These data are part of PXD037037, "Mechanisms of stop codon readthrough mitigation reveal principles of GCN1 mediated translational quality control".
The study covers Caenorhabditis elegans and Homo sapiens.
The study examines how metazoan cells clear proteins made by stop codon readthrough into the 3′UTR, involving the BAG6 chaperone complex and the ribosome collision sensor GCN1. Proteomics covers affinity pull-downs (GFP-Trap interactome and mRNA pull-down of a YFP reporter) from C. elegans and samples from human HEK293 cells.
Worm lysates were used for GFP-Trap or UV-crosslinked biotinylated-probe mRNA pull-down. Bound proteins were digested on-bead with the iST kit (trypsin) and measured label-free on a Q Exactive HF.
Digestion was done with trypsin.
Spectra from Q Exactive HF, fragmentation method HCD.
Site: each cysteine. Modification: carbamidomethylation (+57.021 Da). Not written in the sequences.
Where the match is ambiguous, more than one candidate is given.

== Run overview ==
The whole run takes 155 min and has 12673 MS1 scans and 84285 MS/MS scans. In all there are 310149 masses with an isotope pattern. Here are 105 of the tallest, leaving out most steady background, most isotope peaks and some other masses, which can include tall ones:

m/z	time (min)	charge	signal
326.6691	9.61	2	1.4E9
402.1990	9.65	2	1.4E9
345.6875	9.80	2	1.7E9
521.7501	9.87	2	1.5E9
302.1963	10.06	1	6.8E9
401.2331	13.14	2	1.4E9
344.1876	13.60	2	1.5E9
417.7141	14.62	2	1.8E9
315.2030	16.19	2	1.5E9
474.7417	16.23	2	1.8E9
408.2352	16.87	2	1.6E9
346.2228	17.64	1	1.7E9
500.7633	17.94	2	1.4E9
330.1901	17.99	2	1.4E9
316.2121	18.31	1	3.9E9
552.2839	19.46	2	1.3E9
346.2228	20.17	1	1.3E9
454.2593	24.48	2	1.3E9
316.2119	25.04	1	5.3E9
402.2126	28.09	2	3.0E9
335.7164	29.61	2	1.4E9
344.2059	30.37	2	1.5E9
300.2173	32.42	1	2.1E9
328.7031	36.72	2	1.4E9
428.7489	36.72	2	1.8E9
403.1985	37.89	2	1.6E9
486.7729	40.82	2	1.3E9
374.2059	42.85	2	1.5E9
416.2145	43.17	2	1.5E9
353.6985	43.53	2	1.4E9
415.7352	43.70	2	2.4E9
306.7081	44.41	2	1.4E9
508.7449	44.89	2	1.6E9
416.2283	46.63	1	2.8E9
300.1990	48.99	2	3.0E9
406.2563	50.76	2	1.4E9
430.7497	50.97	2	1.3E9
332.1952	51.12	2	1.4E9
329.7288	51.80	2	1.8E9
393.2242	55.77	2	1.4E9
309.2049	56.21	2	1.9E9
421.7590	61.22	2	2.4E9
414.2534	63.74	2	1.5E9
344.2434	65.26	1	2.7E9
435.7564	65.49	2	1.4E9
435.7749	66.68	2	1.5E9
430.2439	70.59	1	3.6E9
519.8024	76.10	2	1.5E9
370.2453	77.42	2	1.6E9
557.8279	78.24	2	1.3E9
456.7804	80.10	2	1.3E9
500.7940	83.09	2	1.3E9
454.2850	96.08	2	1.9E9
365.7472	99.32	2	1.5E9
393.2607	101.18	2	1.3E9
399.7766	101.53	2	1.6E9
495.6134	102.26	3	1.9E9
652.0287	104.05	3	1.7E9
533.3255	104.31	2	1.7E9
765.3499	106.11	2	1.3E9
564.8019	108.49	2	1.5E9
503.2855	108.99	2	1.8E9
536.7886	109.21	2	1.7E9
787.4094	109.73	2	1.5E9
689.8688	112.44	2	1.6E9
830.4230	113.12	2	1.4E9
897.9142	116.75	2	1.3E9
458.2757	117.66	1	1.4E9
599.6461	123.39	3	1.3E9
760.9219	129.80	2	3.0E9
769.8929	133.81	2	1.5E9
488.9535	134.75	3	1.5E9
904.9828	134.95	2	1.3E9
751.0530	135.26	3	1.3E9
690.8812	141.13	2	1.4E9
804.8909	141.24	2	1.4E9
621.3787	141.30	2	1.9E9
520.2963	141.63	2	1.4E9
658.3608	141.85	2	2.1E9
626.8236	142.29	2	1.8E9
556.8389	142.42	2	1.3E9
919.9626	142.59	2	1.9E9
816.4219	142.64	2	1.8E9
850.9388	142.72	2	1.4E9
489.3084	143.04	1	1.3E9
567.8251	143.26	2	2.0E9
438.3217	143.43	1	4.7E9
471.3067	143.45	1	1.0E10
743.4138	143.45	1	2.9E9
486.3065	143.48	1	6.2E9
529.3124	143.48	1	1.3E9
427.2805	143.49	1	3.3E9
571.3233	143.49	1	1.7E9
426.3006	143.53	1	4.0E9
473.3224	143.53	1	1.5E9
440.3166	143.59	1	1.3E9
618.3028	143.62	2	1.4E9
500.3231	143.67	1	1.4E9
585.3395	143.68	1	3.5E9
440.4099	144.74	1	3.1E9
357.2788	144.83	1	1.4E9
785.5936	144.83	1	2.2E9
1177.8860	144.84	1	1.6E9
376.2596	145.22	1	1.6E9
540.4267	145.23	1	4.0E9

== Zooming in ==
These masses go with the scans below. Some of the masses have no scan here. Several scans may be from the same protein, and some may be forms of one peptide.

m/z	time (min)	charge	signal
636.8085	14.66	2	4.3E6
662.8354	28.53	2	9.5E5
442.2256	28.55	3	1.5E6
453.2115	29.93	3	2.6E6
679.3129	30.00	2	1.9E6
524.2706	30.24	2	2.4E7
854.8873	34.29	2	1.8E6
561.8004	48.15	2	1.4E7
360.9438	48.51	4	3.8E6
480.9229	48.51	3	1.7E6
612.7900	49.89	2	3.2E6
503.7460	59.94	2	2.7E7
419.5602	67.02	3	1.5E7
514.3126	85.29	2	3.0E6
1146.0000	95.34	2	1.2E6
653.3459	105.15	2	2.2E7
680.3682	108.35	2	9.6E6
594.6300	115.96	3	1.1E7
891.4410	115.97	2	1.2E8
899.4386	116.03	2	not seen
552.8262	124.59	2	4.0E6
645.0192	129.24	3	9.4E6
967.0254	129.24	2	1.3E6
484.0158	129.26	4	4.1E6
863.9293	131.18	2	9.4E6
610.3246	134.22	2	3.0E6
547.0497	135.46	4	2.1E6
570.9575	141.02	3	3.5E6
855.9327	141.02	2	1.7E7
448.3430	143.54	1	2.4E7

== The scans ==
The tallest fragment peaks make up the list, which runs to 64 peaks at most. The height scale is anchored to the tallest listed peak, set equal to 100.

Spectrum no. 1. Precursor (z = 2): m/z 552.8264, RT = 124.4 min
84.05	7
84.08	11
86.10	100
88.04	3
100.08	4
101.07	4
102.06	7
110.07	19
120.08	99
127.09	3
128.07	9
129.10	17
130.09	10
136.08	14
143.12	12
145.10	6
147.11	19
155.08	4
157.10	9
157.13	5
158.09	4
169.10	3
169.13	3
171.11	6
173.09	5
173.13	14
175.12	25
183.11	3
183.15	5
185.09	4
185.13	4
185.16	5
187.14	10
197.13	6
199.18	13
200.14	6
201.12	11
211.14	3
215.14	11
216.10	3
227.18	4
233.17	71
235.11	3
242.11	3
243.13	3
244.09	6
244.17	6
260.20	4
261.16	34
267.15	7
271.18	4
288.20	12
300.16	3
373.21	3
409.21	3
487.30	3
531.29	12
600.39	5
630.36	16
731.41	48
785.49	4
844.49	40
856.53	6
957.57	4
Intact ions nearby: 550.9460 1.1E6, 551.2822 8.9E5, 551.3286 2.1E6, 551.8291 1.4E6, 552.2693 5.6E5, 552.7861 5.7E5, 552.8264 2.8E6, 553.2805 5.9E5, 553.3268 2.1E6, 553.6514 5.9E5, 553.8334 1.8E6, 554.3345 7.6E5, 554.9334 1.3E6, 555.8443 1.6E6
Interpretation: FLITVNELR, probability 99%
Protein: Domain of unknown function WSN domain-containing protein (CELE_Y116A8C.33, Q9U2S0)
Interpreted peaks:
* 86.10 = imm L/I
* 120.08 = imm F
* 233.17 = a2
* 731.41 = y6
* 844.49 = y7
* 261.16 = b2
* 175.12 = y1
* 630.36 = y5
* 173.13 = internal TV-CO
* 199.18 = internal LI-CO
* 288.20 = y2
* 531.29 = y4
* 201.12 = internal TV
* 215.14 = internal IT
* 187.14 = internal IT-CO
* 102.06 = imm E
* 84.05 = imm E-H2O
* 197.13 = internal IT-H2O
* 244.09 = internal NE
* 227.18 = internal LI
* 271.18 = y2-NH3
* 957.57 = y8
* 158.09 = y1-NH3
* 216.10 = internal NE-CO
* 183.11 = internal TV-H2O
* 243.13 = internal EL

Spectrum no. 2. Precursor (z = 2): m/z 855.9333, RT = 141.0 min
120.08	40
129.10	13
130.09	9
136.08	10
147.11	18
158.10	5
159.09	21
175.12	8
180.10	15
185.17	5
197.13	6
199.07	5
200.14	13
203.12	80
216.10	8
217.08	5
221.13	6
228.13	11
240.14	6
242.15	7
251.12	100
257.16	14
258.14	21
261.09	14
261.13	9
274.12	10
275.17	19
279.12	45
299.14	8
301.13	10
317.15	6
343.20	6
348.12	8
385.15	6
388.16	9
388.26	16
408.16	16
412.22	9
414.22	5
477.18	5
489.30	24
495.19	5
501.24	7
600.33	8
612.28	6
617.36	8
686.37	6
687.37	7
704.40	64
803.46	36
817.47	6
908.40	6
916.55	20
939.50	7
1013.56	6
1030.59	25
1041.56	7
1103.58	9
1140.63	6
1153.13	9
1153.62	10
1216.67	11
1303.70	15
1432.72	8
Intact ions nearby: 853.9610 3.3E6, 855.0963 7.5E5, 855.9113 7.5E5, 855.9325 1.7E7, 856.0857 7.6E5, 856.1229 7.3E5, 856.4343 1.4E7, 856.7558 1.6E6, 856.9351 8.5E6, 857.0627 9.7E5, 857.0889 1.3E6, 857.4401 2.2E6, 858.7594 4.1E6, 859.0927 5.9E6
Interpretation: FMESWNLVSQTLQK, probability 99%
Protein: Mitochondrial import inner membrane translocase subunit tim-13 (tin-13, O45319)
Interpreted peaks:
* 251.12 = a2
* 704.40 = y6
* 279.12 = b2
* 120.08 = imm F
* 803.46 = y7
* 1030.59 = y9
* 489.30 = y4
* 159.09 = imm W
* 258.14 = y2-NH3
* 916.55 = y8
* 275.17 = y2
* 147.11 = y1
* 408.16 = b3
* 388.26 = y3
* 1303.70 = y11
* 257.16 = y2-H2O
* 261.09 = internal ME
* 200.14 = internal NL-CO
* 129.10 = y1-H2O
* 1216.67 = y10
* 228.13 = internal NL
* 301.13 = internal WN
* 274.12 = internal SW
* 130.09 = y1-NH3
* 388.16 = internal SWN
* 299.14 = internal SQT-H2O
* 216.10 = internal SQ
* 348.12 = internal MES
* 617.36 = y5
* 600.33 = y5-NH3
* 242.15 = internal LQ
* 687.37 = y6-NH3
* 908.40 = b7
* 317.15 = internal SQT
* 1013.56 = y9-NH3
* 343.20 = internal QTL
* 495.19 = b4
* 217.08 = internal ES
* 477.18 = b4-H2O
* 199.07 = internal ES-H2O

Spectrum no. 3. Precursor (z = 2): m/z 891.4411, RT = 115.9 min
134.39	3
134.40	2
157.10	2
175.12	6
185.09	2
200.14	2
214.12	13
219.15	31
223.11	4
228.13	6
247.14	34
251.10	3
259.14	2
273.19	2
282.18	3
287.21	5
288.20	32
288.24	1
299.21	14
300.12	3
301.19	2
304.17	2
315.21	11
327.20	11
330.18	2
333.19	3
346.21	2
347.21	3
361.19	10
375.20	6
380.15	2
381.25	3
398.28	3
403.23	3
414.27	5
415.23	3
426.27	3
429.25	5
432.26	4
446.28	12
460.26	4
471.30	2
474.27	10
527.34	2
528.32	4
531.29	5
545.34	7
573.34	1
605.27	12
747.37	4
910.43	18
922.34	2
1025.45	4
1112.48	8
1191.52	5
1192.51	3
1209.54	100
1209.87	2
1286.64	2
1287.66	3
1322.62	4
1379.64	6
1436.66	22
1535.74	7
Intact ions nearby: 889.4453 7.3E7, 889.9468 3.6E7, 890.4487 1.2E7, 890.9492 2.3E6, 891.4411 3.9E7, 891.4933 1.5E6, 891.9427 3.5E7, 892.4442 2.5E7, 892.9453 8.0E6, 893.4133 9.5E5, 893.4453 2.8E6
Interpretation: VFVGGLPSDYSEQDLR, probability 99%
Protein: RRM domain-containing protein (sqd-1, Q4W5P0)
Interpreted peaks:
* 1209.54 = y10
* 247.14 = b2
* 288.20 = y2
* 219.15 = a2
* 1436.66 = y13
* 910.43 = y7
* 214.12 = internal VGG
* 605.27 = y10²⁺
* 327.20 = internal VGGL
* 361.19 = internal FVGG
* 1112.48 = y9
* 1535.74 = y14
* 545.34 = a6
* 175.12 = y1
* 228.13 = internal GGL
* 1379.64 = b13
* 1191.52 = y10-H2O
* 531.29 = y4
* 1025.45 = y8
* 432.26 = a5
* 747.37 = y6
* 1322.62 = y11
* 223.11 = internal YS-CO
* 460.26 = b5
* 300.12 = internal PSD
* 403.23 = b4
* 1192.51 = y10-NH3
* 251.10 = internal YS
* 185.09 = internal PS
* 157.10 = internal VG
* 304.17 = internal FVG
* 380.15 = internal YSE
* 346.21 = b3
* 573.34 = b6

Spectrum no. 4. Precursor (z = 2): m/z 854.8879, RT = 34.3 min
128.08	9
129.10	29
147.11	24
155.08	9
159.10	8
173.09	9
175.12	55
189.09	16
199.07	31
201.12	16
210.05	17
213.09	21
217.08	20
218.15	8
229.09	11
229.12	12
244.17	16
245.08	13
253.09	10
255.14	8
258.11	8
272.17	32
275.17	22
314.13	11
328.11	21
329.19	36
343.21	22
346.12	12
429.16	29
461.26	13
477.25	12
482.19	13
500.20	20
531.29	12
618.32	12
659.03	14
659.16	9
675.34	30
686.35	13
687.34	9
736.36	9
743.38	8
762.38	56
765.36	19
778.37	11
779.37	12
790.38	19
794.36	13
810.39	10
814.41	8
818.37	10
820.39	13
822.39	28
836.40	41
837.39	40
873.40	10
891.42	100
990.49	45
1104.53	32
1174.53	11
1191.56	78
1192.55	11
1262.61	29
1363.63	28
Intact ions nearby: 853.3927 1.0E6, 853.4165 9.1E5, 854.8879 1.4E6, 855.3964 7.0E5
Interpretation: DTETASNVESGSSTAPR, probability 99%
Protein: ABC-type antigen peptide transporter (haf-2, O02086)
Interpreted peaks:
* 891.42 = y9
* 1191.56 = y12
* 762.38 = y8
* 175.12 = y1
* 990.49 = y10
* 1104.53 = y11
* 272.17 = y2
* 199.07 = b2-H2O
* 675.34 = y7
* 1262.61 = y13
* 429.16 = b4-H2O
* 1363.63 = y14
* 343.21 = y3
* 328.11 = b3-H2O
* 500.20 = b5-H2O
* 217.08 = b2
* 189.09 = a2
* 201.12 = internal VE-CO
* 346.12 = b3
* 531.29 = y5
* 229.12 = internal VE
* 618.32 = y6
* 1174.53 = y12-NH3
* 818.37 = b8
* 873.40 = y9-H2O
* 173.09 = internal TA
* 155.08 = internal TA-H2O
* 255.14 = y2-NH3

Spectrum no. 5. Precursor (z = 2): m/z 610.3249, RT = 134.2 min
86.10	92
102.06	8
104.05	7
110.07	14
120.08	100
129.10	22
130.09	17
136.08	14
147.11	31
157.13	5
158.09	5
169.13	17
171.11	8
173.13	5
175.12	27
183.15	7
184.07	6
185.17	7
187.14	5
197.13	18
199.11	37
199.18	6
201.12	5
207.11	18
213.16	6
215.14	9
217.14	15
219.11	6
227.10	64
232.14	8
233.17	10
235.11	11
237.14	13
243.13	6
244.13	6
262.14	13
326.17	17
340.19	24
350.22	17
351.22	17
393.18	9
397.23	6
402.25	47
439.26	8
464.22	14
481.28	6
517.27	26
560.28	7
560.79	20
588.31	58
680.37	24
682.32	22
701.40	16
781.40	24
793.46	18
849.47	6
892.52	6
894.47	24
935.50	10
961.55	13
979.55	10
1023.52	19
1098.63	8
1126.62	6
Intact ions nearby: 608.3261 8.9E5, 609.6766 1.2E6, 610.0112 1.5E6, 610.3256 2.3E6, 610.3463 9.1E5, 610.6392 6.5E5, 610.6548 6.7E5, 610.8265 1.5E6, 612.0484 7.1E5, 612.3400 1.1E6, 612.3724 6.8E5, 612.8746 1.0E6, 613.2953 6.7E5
Interpretation: VPEIVAFAMDK, probability 99%
Protein: BTB domain-containing protein (ivns-1, Q21854)
Interpreted peaks:
* 120.08 = imm F
* 86.10 = imm L/I
* 227.10 = internal PE
* 199.11 = internal PE-CO
* 147.11 = y1
* 781.40 = y7
* 340.19 = internal PEI
* 894.47 = y8
* 129.10 = y1-H2O
* 682.32 = y6
* 560.79 = y10²⁺
* 1023.52 = y9
* 197.13 = b2
* 130.09 = y1-NH3
* 326.17 = b3
* 169.13 = a2
* 464.22 = y4
* 262.14 = y2
* 393.18 = y3
* 215.14 = internal EI-CO
* 439.26 = b4
* 102.06 = imm E
* 171.11 = internal VA
* 185.17 = internal IV-CO
* 104.05 = imm M
* 219.11 = internal AF
* 244.13 = y2-H2O
* 213.16 = internal IV
* 243.13 = internal EI

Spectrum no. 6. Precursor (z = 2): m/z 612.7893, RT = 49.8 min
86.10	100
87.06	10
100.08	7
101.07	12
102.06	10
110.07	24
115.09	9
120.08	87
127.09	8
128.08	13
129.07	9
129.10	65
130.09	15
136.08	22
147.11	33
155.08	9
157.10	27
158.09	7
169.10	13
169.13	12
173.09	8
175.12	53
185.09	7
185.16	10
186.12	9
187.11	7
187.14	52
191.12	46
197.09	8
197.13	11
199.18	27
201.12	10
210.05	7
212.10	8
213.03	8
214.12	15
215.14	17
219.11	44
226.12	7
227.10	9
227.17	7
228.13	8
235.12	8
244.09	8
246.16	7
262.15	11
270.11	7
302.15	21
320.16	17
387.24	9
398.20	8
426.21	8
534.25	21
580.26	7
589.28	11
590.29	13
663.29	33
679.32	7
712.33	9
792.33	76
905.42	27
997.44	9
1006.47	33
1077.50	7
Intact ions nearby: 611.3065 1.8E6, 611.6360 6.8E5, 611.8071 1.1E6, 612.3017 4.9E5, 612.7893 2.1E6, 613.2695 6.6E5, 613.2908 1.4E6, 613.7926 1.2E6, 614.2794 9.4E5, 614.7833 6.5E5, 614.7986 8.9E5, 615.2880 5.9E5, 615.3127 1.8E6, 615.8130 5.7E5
Interpretation: FATIEECQAR, probability 99%
Protein: Papilin (mig-6, O76840)
Interpreted peaks:
* 86.10 = imm L/I
* 120.08 = imm F
* 792.33 = y6
* 175.12 = y1
* 187.14 = internal TI-CO
* 191.12 = a2
* 219.11 = b2
* 1006.47 = y8
* 663.29 = y5
* 905.42 = y7
* 534.25 = y4
* 302.15 = b3-H2O
* 215.14 = internal TI
* 320.16 = b3
* 101.07 = imm Q
* 197.13 = internal TI-H2O
* 102.06 = imm E
* 155.08 = internal AT-H2O
* 173.09 = internal AT
* 1077.50 = y9
* 246.16 = y2
* 158.09 = y1-NH3

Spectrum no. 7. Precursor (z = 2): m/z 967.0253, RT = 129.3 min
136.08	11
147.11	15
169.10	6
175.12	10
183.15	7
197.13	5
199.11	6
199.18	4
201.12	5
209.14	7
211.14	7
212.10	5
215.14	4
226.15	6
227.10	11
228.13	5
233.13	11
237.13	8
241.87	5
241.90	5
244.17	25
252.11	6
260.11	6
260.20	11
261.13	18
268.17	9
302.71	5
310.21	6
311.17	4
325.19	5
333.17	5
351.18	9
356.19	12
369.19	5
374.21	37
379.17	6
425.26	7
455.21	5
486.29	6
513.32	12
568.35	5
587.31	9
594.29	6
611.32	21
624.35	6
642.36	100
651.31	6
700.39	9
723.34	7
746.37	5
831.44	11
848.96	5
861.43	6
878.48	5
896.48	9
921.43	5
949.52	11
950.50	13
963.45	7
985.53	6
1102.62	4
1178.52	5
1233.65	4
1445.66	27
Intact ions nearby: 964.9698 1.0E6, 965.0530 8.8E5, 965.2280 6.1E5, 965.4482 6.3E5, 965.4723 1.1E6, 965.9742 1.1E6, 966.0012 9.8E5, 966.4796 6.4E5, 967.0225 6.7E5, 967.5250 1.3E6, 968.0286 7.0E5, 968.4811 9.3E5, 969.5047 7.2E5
Interpretation: HVHNVIMPSVVTFDLPK, probability 90%
Protein: Translation initiation factor eIF2B subunit delta (eif-2bdelta, G5EFF9)
Interpreted peaks:
* 244.17 = y2
* 147.11 = y1
* 356.19 = b3-H2O
* 831.44 = b7
* 700.39 = b6
* 587.31 = b5
* 237.13 = b2
* 209.14 = a2
* 226.15 = y2-H2O
* 848.96 = y15²⁺
* 1233.65 = y11
* 1102.62 = y10

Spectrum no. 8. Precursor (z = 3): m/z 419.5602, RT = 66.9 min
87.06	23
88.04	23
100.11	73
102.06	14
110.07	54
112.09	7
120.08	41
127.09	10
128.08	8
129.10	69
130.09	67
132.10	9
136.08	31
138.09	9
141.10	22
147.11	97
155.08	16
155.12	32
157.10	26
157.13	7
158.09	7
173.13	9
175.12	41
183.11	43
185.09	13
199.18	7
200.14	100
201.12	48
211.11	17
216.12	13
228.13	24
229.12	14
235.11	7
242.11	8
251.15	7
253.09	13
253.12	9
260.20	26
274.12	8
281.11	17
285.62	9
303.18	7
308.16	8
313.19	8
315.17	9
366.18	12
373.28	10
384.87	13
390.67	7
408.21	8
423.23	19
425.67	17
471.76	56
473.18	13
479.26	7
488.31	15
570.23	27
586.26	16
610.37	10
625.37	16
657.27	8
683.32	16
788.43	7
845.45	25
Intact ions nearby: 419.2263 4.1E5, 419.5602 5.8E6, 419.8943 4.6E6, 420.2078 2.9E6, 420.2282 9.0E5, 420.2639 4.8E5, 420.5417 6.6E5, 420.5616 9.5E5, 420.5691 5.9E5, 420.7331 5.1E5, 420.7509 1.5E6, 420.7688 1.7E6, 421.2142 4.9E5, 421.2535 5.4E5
Interpretation: NLSPGYHDIIK, probability 99%
Protein: Papilin (mig-6, O76840)
Interpreted peaks:
* 200.14 = a2
* 147.11 = y1
* 129.10 = y1-H2O
* 130.09 = y1-NH3
* 471.76 = y8²⁺
* 110.07 = imm H
* 201.12 = internal LS
* 183.11 = internal LS-H2O
* 136.08 = imm Y
* 570.23 = internal PGYHD
* 157.10 = internal SP-CO
* 260.20 = y2
* 845.45 = y7
* 228.13 = b2
* 87.06 = a1
* 88.04 = imm D
* 423.23 = y7²⁺
* 211.11 = b2-NH3
* 625.37 = y5
* 683.32 = internal PGYHDI
* 155.08 = internal PG
* 488.31 = y4
* 229.12 = internal DI
* 473.18 = internal GYHD
* 185.09 = internal SP
* 253.09 = internal HD
* 366.18 = internal HDI
* 373.28 = y3
* 127.09 = internal PG-CO
* 173.13 = internal LS-CO
* 313.19 = y5²⁺
* 242.11 = internal SPG
* 479.26 = internal HDII
* 788.43 = y6

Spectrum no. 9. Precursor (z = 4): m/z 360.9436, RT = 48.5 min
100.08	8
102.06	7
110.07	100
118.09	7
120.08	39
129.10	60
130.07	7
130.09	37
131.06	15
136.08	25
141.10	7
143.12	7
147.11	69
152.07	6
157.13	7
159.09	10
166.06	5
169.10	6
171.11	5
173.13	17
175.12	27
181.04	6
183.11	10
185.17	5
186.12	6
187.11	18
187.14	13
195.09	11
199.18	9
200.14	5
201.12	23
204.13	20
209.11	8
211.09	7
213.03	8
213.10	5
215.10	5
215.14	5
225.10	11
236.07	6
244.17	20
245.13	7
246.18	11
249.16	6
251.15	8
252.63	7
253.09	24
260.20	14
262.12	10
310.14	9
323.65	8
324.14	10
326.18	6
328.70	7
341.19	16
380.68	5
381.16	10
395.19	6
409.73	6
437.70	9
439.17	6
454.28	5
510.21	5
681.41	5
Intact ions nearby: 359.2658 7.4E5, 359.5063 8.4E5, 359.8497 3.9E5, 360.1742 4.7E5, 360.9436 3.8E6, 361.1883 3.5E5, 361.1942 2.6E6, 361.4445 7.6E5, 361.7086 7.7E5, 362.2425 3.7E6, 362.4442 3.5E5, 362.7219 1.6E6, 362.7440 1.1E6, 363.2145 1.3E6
Interpretation: LDHWAHNLLHGK, probability 99%
Protein: carnitine O-palmitoyltransferase (cpt-1, Q9U2F2)
Interpreted peaks:
* 110.07 = imm H
* 147.11 = y1
* 129.10 = y1-H2O
* 130.09 = y1-NH3
* 201.12 = a2
* 204.13 = y2
* 187.11 = y2-NH3
* 341.19 = y3
* 159.09 = imm W
* 437.70 = b7²⁺
* 409.73 = y7²⁺
* 439.17 = internal DHW
* 186.12 = y2-H2O
* 395.19 = internal HWA
* 681.41 = y6
* 454.28 = y4
* 510.21 = internal DHWA
* 380.68 = b6²⁺

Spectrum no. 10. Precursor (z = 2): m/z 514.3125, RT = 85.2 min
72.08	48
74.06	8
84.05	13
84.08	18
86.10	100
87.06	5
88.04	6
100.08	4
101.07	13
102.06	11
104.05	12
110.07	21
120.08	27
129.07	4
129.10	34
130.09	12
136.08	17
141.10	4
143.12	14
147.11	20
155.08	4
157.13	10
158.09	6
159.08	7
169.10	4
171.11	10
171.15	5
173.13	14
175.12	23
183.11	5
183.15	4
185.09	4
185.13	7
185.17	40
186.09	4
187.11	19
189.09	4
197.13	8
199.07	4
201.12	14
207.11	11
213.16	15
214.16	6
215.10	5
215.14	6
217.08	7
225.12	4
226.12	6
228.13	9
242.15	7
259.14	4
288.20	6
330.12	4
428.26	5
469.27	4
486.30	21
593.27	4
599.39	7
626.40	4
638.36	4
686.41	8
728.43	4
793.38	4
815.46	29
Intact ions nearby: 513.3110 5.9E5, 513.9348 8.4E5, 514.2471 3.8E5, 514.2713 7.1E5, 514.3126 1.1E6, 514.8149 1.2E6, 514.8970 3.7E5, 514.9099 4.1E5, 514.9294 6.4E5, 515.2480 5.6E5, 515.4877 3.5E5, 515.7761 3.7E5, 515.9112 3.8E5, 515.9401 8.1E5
Interpretation: VLSEIPITR, probability 99%
Protein: InTestinal NeureXin-like (itx-1, O45000)
Interpreted peaks:
* 86.10 = imm L/I
* 72.08 = imm V
* 185.17 = a2
* 815.46 = y7
* 175.12 = y1
* 486.30 = y4
* 213.16 = b2
* 84.05 = imm E-H2O
* 102.06 = imm E
* 74.06 = imm T
* 599.39 = y5
* 158.09 = y1-NH3
* 469.27 = y4-NH3
* 259.14 = y2-NH3
* 728.43 = y6

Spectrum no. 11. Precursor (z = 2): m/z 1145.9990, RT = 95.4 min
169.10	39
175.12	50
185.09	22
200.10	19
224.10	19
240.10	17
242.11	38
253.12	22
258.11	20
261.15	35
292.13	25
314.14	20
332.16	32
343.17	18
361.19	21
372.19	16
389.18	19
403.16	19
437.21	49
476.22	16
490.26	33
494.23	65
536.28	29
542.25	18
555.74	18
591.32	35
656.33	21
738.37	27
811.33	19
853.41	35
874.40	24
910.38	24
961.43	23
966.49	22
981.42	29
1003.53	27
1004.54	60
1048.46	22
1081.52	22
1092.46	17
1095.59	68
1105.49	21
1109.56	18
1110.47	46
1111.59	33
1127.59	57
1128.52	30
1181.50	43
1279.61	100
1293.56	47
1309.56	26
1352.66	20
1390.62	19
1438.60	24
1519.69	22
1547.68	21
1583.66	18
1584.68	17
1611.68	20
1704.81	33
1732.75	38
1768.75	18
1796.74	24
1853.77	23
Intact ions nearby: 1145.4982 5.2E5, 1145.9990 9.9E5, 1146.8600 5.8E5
Interpretation: RLQEEM(ox)ASSGGMGGGFGQGPSFS with an M+1 precursor, probability 90%
Protein: Mitochondrial import inner membrane translocase subunit tim-13 (tin-13, O45319)
Interpreted peaks:
* 494.23 = y5
* 437.21 = y4
* 1293.56 = b12
* 1110.47 = y12-H2O
* 242.11 = internal GPS
* 1732.75 = b18-CH4SO
* 874.40 = b7
* 1796.74 = b18
* 961.43 = b8
* 1853.77 = b19
* 253.12 = y2
* 1048.46 = b9
* 1547.68 = b16-CH4SO
* 1105.49 = b10
* 656.33 = b5
* 1611.68 = b16
* 224.10 = internal GPS-H2O
* 389.18 = internal GPSF
* 476.22 = y5-H2O

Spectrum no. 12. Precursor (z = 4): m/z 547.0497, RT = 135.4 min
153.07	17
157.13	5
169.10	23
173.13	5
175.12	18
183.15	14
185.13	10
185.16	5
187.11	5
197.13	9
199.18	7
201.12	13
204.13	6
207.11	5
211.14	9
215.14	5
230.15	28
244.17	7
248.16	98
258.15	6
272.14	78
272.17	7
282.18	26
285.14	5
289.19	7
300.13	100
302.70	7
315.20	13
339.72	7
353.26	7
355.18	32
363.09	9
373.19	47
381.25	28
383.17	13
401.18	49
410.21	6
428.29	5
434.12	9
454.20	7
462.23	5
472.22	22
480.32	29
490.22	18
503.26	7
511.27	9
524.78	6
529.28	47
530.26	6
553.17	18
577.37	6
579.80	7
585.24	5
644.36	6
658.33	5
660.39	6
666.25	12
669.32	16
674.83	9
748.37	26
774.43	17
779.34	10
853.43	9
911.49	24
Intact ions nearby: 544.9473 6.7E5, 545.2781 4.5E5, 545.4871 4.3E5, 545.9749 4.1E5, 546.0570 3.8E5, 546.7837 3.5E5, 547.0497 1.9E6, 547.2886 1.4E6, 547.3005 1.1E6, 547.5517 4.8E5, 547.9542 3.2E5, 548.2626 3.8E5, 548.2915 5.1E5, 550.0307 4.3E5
Interpretation: PAIVVPIFGDQHHNAVMLAR, probability 99%
Protein: glucuronosyltransferase (ugt-12, O01614)
Interpreted peaks:
* 480.32 = b5
* 381.25 = b4
* 282.18 = b3
* 748.37 = y13²⁺
* 911.49 = y8
* 169.10 = b2
* 175.12 = y1
* 774.43 = y7
* 853.43 = y15²⁺
* 674.83 = y12²⁺
* 353.26 = a4
* 660.39 = y6
* 530.26 = internal PIFGD
* 524.78 = y9²⁺
* 577.37 = b6

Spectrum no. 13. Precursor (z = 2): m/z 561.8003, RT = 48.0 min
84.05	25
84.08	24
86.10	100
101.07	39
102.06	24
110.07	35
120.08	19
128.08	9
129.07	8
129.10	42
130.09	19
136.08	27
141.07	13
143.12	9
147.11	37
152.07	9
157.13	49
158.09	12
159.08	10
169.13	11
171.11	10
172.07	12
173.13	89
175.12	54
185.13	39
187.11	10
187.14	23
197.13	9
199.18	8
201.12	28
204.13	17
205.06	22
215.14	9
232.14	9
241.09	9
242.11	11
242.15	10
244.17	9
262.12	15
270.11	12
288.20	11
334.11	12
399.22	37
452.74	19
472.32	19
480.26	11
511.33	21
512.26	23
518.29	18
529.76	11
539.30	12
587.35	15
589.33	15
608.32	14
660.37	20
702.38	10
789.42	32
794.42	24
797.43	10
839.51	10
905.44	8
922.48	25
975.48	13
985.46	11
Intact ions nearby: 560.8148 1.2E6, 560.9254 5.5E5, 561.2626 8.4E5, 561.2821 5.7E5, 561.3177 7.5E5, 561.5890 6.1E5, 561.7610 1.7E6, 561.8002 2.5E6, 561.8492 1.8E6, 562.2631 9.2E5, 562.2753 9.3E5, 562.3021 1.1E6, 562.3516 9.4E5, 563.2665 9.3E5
Interpretation: unknown

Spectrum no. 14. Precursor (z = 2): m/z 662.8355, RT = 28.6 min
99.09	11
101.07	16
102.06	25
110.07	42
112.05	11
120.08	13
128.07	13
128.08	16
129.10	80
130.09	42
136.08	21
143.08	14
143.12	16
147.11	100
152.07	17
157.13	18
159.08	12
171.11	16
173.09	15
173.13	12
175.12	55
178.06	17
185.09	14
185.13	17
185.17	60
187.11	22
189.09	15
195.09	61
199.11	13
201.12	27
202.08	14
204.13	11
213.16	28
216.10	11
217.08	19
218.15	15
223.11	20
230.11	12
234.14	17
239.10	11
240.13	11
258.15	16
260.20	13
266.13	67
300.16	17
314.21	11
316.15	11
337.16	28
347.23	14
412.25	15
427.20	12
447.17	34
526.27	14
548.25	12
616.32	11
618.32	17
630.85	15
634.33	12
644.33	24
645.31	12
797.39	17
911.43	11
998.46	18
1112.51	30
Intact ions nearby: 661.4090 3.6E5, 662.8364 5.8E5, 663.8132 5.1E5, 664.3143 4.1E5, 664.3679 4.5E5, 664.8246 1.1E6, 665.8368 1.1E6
Interpretation: LVNSNGDVVHDR, probability 99%
Protein: protein-disulfide reductase (C30H6.8, Q9XVR3)
Interpreted peaks:
* 185.17 = a2
* 175.12 = y1
* 110.07 = imm H
* 1112.51 = y10
* 213.16 = b2
* 998.46 = y9
* 797.39 = y7
* 526.27 = y4
* 548.25 = y10-NH3²⁺
* 427.20 = y3
* 911.43 = y8

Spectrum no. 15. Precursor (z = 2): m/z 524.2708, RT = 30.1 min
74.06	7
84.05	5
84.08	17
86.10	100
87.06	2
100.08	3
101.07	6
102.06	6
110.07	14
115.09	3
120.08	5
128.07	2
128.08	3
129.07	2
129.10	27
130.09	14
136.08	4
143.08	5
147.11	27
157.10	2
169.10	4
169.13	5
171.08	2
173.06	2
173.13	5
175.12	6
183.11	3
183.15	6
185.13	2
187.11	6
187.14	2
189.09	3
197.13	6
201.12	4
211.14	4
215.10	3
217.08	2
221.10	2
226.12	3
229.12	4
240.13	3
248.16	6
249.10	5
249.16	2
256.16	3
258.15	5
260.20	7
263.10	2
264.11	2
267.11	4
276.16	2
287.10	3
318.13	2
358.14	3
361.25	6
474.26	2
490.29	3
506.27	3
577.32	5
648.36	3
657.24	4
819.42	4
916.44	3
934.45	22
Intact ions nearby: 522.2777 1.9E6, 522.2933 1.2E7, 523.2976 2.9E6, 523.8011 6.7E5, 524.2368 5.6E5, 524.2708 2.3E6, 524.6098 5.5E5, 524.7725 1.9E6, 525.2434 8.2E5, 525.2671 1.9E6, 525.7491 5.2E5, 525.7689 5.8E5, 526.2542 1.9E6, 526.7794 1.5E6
Interpretation: IN(deam)GNASETIK, probability 99%
Protein: RRM domain-containing protein (sqd-1, Q4W5P0)
Interpreted peaks:
* 86.10 = imm L/I
* 147.11 = y1
* 129.10 = y1-H2O
* 934.45 = y9
* 84.08 = imm K-NH3
* 130.09 = y1-NH3
* 74.06 = imm T
* 260.20 = y2
* 361.25 = y3
* 102.06 = imm E
* 577.32 = y5
* 258.15 = a3
* 84.05 = imm E-H2O
* 201.12 = a2
* 819.42 = y8
* 229.12 = b2
* 648.36 = y6
* 358.14 = internal N(deam)GNA
* 916.44 = y9-H2O
* 490.29 = y4
* 287.10 = internal N(deam)GN
* 189.09 = internal SE-CO
* 173.06 = internal N(deam)G
* 87.06 = imm N
* 318.13 = internal SET
* 217.08 = internal SE

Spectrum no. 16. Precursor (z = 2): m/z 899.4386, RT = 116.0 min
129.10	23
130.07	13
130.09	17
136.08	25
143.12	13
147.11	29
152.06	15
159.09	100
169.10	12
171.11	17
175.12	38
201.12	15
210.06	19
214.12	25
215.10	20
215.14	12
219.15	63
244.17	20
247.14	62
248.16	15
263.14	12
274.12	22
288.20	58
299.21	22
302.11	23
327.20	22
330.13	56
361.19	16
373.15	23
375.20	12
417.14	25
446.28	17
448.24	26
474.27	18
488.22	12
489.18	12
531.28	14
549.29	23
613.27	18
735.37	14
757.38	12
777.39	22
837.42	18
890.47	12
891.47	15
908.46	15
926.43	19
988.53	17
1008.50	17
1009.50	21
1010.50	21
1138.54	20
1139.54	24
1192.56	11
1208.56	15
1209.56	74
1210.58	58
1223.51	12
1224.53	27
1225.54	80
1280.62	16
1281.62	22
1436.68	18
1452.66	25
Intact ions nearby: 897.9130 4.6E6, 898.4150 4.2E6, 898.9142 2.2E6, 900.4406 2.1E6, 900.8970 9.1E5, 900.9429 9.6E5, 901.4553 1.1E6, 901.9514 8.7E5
Interpretation: no reliable match

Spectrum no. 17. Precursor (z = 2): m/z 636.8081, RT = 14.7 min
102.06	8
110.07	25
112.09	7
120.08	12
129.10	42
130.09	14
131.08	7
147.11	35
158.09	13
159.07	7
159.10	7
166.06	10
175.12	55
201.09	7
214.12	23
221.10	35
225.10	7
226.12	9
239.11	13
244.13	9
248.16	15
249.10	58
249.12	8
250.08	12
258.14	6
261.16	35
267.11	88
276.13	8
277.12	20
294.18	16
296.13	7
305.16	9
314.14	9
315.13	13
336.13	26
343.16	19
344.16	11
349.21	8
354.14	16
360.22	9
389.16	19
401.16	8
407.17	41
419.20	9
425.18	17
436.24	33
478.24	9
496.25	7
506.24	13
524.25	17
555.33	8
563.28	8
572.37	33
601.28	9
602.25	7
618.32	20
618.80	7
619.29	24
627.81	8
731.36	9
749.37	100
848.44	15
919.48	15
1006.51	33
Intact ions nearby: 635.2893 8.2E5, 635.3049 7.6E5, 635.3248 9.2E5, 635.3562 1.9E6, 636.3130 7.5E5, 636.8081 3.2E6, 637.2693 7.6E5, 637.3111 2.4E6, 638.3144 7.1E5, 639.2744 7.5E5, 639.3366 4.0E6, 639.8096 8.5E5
Interpretation: EHSAVPSESTTK, probability 99%
Protein: Translation initiation factor eIF2B subunit delta (eif-2bdelta, G5EFF9)
Interpreted peaks:
* 749.37 = y7
* 267.11 = b2
* 249.10 = b2-H2O
* 129.10 = y1-H2O
* 407.17 = b4-H2O
* 147.11 = y1
* 436.24 = y4
* 1006.51 = y10
* 336.13 = b3-H2O
* 110.07 = imm H
* 425.18 = b4
* 524.25 = b5
* 354.14 = b3
* 848.44 = y8
* 248.16 = y2
* 919.48 = y9
* 130.09 = y1-NH3
* 506.24 = b5-H2O
* 239.11 = a2
* 314.14 = internal PSE
* 731.36 = y7-H2O
* 627.81 = parent-H2O²⁺
* 349.21 = y3
* 563.28 = y11-H2O²⁺
* 102.06 = a1
* 131.08 = internal SA-CO
* 159.07 = internal SA
* 496.25 = a5
* 296.13 = internal PSE-H2O
* 225.10 = internal HS
* 258.14 = internal SAV

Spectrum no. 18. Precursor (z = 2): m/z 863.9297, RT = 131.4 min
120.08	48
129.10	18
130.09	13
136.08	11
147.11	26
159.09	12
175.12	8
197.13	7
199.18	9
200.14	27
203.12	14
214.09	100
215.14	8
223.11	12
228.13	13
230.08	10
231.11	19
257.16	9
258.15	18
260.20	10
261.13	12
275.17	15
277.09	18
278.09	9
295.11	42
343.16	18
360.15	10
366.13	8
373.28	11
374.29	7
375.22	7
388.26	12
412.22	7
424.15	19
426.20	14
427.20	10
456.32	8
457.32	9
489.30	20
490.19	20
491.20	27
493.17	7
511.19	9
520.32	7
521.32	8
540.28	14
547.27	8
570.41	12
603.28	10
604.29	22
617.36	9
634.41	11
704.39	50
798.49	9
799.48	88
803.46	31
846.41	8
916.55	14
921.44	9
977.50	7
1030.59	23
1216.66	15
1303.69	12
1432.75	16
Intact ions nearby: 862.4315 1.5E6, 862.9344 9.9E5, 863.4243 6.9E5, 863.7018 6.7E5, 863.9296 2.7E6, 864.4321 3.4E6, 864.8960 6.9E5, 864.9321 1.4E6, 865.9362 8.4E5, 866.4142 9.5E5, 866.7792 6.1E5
Compared with scan 2, the neutral mass is about 15.99 Da heavier. Recurring here: that scan's y4, y5, y6, y7, y8, y9, y10 and y11. Moved by the same mass: that scan's b2 to 295.11, b3 to 424.15, b4 to 511.19.
Interpretation: FM(ox)ESWNLVSQTLQK, probability 99%
Protein: Mitochondrial import inner membrane translocase subunit tim-13 (tin-13, O45319)
Interpreted peaks:
* 704.39 = y6
* 120.08 = imm F
* 295.11 = b2
* 803.46 = y7
* 147.11 = y1
* 1030.59 = y9
* 489.30 = y4
* 231.11 = b2-CH4SO
* 424.15 = b3
* 129.10 = y1-H2O
* 258.15 = y2-NH3
* 1432.75 = y12
* 1216.66 = y10
* 275.17 = y2
* 916.55 = y8
* 130.09 = y1-NH3
* 388.26 = y3
* 1303.69 = y11
* 159.09 = imm W
* 360.15 = b3-CH4SO
* 511.19 = b4
* 617.36 = y5
* 257.16 = y2-H2O
* 493.17 = b4-H2O

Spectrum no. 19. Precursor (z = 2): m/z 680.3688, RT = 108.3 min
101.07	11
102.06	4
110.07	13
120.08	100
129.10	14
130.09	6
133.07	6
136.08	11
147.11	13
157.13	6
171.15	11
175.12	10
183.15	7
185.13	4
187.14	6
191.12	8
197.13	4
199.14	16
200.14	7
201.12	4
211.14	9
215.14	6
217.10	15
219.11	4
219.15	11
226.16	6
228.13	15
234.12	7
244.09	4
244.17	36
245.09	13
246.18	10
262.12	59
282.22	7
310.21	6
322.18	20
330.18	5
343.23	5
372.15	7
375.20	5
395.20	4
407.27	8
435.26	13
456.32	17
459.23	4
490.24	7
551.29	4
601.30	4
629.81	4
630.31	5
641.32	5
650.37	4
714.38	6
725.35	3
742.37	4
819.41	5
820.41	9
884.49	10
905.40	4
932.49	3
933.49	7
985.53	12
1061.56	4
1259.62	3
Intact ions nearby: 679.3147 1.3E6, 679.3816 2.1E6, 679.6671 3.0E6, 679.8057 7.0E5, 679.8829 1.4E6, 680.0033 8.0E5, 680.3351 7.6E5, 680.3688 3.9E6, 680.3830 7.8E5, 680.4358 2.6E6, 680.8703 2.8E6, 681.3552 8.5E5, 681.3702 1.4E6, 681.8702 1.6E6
Interpretation: FNLTGLNEQVPK, probability 99%
Protein: Casein kinase II subunit beta (kin-10, P28548)
Interpreted peaks:
* 120.08 = imm F
* 262.12 = b2
* 244.17 = y2
* 228.13 = internal NL
* 129.10 = y1-H2O
* 147.11 = y1
* 245.09 = b2-NH3
* 985.53 = y9
* 101.07 = imm Q
* 884.49 = y8
* 234.12 = a2
* 372.15 = internal NEQ
* 200.14 = internal NL-CO
* 215.14 = internal LT
* 130.09 = y1-NH3
* 226.16 = y2-H2O
* 714.38 = y6
* 187.14 = internal LT-CO
* 375.20 = b3
* 343.23 = y3
* 102.06 = imm E
* 244.09 = internal NE
* 197.13 = internal VP
* 459.23 = b4-NH3

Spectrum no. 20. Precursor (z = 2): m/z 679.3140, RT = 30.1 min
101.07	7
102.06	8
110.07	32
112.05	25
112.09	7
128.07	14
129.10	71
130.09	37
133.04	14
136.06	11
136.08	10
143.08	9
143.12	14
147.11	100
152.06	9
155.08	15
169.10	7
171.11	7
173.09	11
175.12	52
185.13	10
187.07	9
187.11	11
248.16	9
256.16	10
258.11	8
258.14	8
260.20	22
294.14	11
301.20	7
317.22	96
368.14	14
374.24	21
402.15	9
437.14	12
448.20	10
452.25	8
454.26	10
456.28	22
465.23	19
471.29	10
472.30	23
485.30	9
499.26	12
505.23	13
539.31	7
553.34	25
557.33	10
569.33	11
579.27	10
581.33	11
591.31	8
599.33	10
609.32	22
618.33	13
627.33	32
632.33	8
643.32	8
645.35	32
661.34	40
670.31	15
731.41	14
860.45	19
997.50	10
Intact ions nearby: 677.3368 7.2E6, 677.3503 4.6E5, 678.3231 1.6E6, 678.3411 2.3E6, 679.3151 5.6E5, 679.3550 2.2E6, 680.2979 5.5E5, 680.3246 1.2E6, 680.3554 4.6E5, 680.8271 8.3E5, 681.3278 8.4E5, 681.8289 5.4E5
Interpretation: EACHELITNDR, probability 98%
Protein: Patatin-like phospholipase domain-containing protein ZK370.4 (ZK370.4, Q02331)
Interpreted peaks:
* 175.12 = y1
* 110.07 = imm H
* 860.45 = y7
* 670.31 = parent-H2O²⁺
* 133.04 = imm C(cam)
* 731.41 = y6
* 618.33 = y5
* 505.23 = y4
* 499.26 = y8²⁺
* 173.09 = a2
* 579.27 = y9²⁺
* 997.50 = y8
* 102.06 = a1
* 112.09 = imm R-NH3

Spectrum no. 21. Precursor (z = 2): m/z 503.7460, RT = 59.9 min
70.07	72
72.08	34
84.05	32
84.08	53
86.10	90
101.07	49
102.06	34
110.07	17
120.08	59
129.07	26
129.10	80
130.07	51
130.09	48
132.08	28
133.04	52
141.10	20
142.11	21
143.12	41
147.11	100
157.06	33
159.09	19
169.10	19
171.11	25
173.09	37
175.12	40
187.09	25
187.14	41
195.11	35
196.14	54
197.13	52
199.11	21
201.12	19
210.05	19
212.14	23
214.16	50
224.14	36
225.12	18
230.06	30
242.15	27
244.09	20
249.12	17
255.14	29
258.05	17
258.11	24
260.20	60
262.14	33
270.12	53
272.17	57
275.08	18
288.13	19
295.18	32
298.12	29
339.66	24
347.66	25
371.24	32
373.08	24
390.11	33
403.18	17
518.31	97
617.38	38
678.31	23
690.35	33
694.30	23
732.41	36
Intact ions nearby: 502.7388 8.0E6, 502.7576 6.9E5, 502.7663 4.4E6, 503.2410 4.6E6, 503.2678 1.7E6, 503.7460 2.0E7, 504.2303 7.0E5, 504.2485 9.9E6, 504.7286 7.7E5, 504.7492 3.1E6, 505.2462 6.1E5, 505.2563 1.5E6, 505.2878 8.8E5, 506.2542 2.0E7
Interpretation: CNDVFVPR, probability 99%
Protein: Casein kinase II subunit beta (kin-10, P28548)
Interpreted peaks:
* 518.31 = y4
* 70.07 = imm P
* 120.08 = imm F
* 272.17 = y2
* 133.04 = a1
* 175.12 = y1
* 617.38 = y5
* 732.41 = y6
* 72.08 = imm V
* 390.11 = b3
* 371.24 = y3
* 255.14 = y2-NH3
* 373.08 = b3-NH3
* 275.08 = b2
* 258.05 = b2-NH3

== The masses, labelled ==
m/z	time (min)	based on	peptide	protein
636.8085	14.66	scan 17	EHSAVPSESTTK	eif-2bdelta
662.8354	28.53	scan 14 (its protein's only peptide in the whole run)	LVNSNGDVVHDR	C30H6.8 (rests on one peptide)
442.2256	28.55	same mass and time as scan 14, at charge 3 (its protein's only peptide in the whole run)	LVNSNGDVVHDR	C30H6.8 (rests on one peptide)
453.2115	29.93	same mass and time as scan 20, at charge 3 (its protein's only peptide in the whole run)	EACHELITNDR	ZK370.4 (rests on one peptide)
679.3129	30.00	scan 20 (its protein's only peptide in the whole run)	EACHELITNDR	ZK370.4 (rests on one peptide)
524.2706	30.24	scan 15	IN(deam)GNASETIK	sqd-1
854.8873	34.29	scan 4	DTETASNVESGSSTAPR	haf-2
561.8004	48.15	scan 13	unknown	-
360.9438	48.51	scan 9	LDHWAHNLLHGK	cpt-1
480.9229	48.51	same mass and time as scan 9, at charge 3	LDHWAHNLLHGK	cpt-1
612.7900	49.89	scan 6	FATIEECQAR	mig-6
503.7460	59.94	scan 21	CNDVFVPR	kin-10
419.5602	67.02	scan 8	NLSPGYHDIIK	mig-6
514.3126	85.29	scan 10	VLSEIPITR	itx-1
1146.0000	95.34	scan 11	RLQEEM(ox)ASSGGMGGGFGQGPSFS with an M+1 precursor	tin-13
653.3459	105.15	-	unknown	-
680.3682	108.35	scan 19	FNLTGLNEQVPK	kin-10
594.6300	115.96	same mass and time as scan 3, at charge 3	VFVGGLPSDYSEQDLR	sqd-1
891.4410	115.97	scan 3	VFVGGLPSDYSEQDLR	sqd-1
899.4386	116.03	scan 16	unknown	-
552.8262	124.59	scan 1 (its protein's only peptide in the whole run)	FLITVNELR	Domain of unknown function WSN domain-containing protein (Q9U2S0) (rests on one peptide)
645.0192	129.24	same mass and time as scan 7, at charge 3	HVHNVIMPSVVTFDLPK	eif-2bdelta
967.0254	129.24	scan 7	HVHNVIMPSVVTFDLPK	eif-2bdelta
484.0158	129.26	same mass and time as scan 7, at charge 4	HVHNVIMPSVVTFDLPK	eif-2bdelta
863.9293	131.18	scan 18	FM(ox)ESWNLVSQTLQK	tin-13
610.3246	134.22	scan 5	VPEIVAFAMDK	ivns-1
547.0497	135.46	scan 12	PAIVVPIFGDQHHNAVMLAR	ugt-12
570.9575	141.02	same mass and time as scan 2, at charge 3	FMESWNLVSQTLQK	tin-13
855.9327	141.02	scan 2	FMESWNLVSQTLQK	tin-13
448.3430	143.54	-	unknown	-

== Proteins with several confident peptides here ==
- Scans 2, 11 and 18: 2 peptides of Mitochondrial import inner membrane translocase subunit tim-13 (tin-13, O45319). These scans cover residues 72-108 of its 108 residues.
- Scans 3 and 15: 2 peptides of RRM domain-containing protein (sqd-1, Q4W5P0). These scans cover residues 8-17 and 112-127 of its 308 residues.
- Scans 6 and 8: 2 peptides of Papilin (mig-6, O76840). These scans cover residues 234-244 and 1544-1553 of its 2167 residues.
- Scans 7 and 17: 2 peptides of Translation initiation factor eIF2B subunit delta (eif-2bdelta, G5EFF9). These scans cover residues 115-126 and 175-191 of its 529 residues.
- Scans 19 and 21: 2 peptides of Casein kinase II subunit beta (kin-10, P28548). These scans cover residues 34-45 and 139-146 of its 234 residues.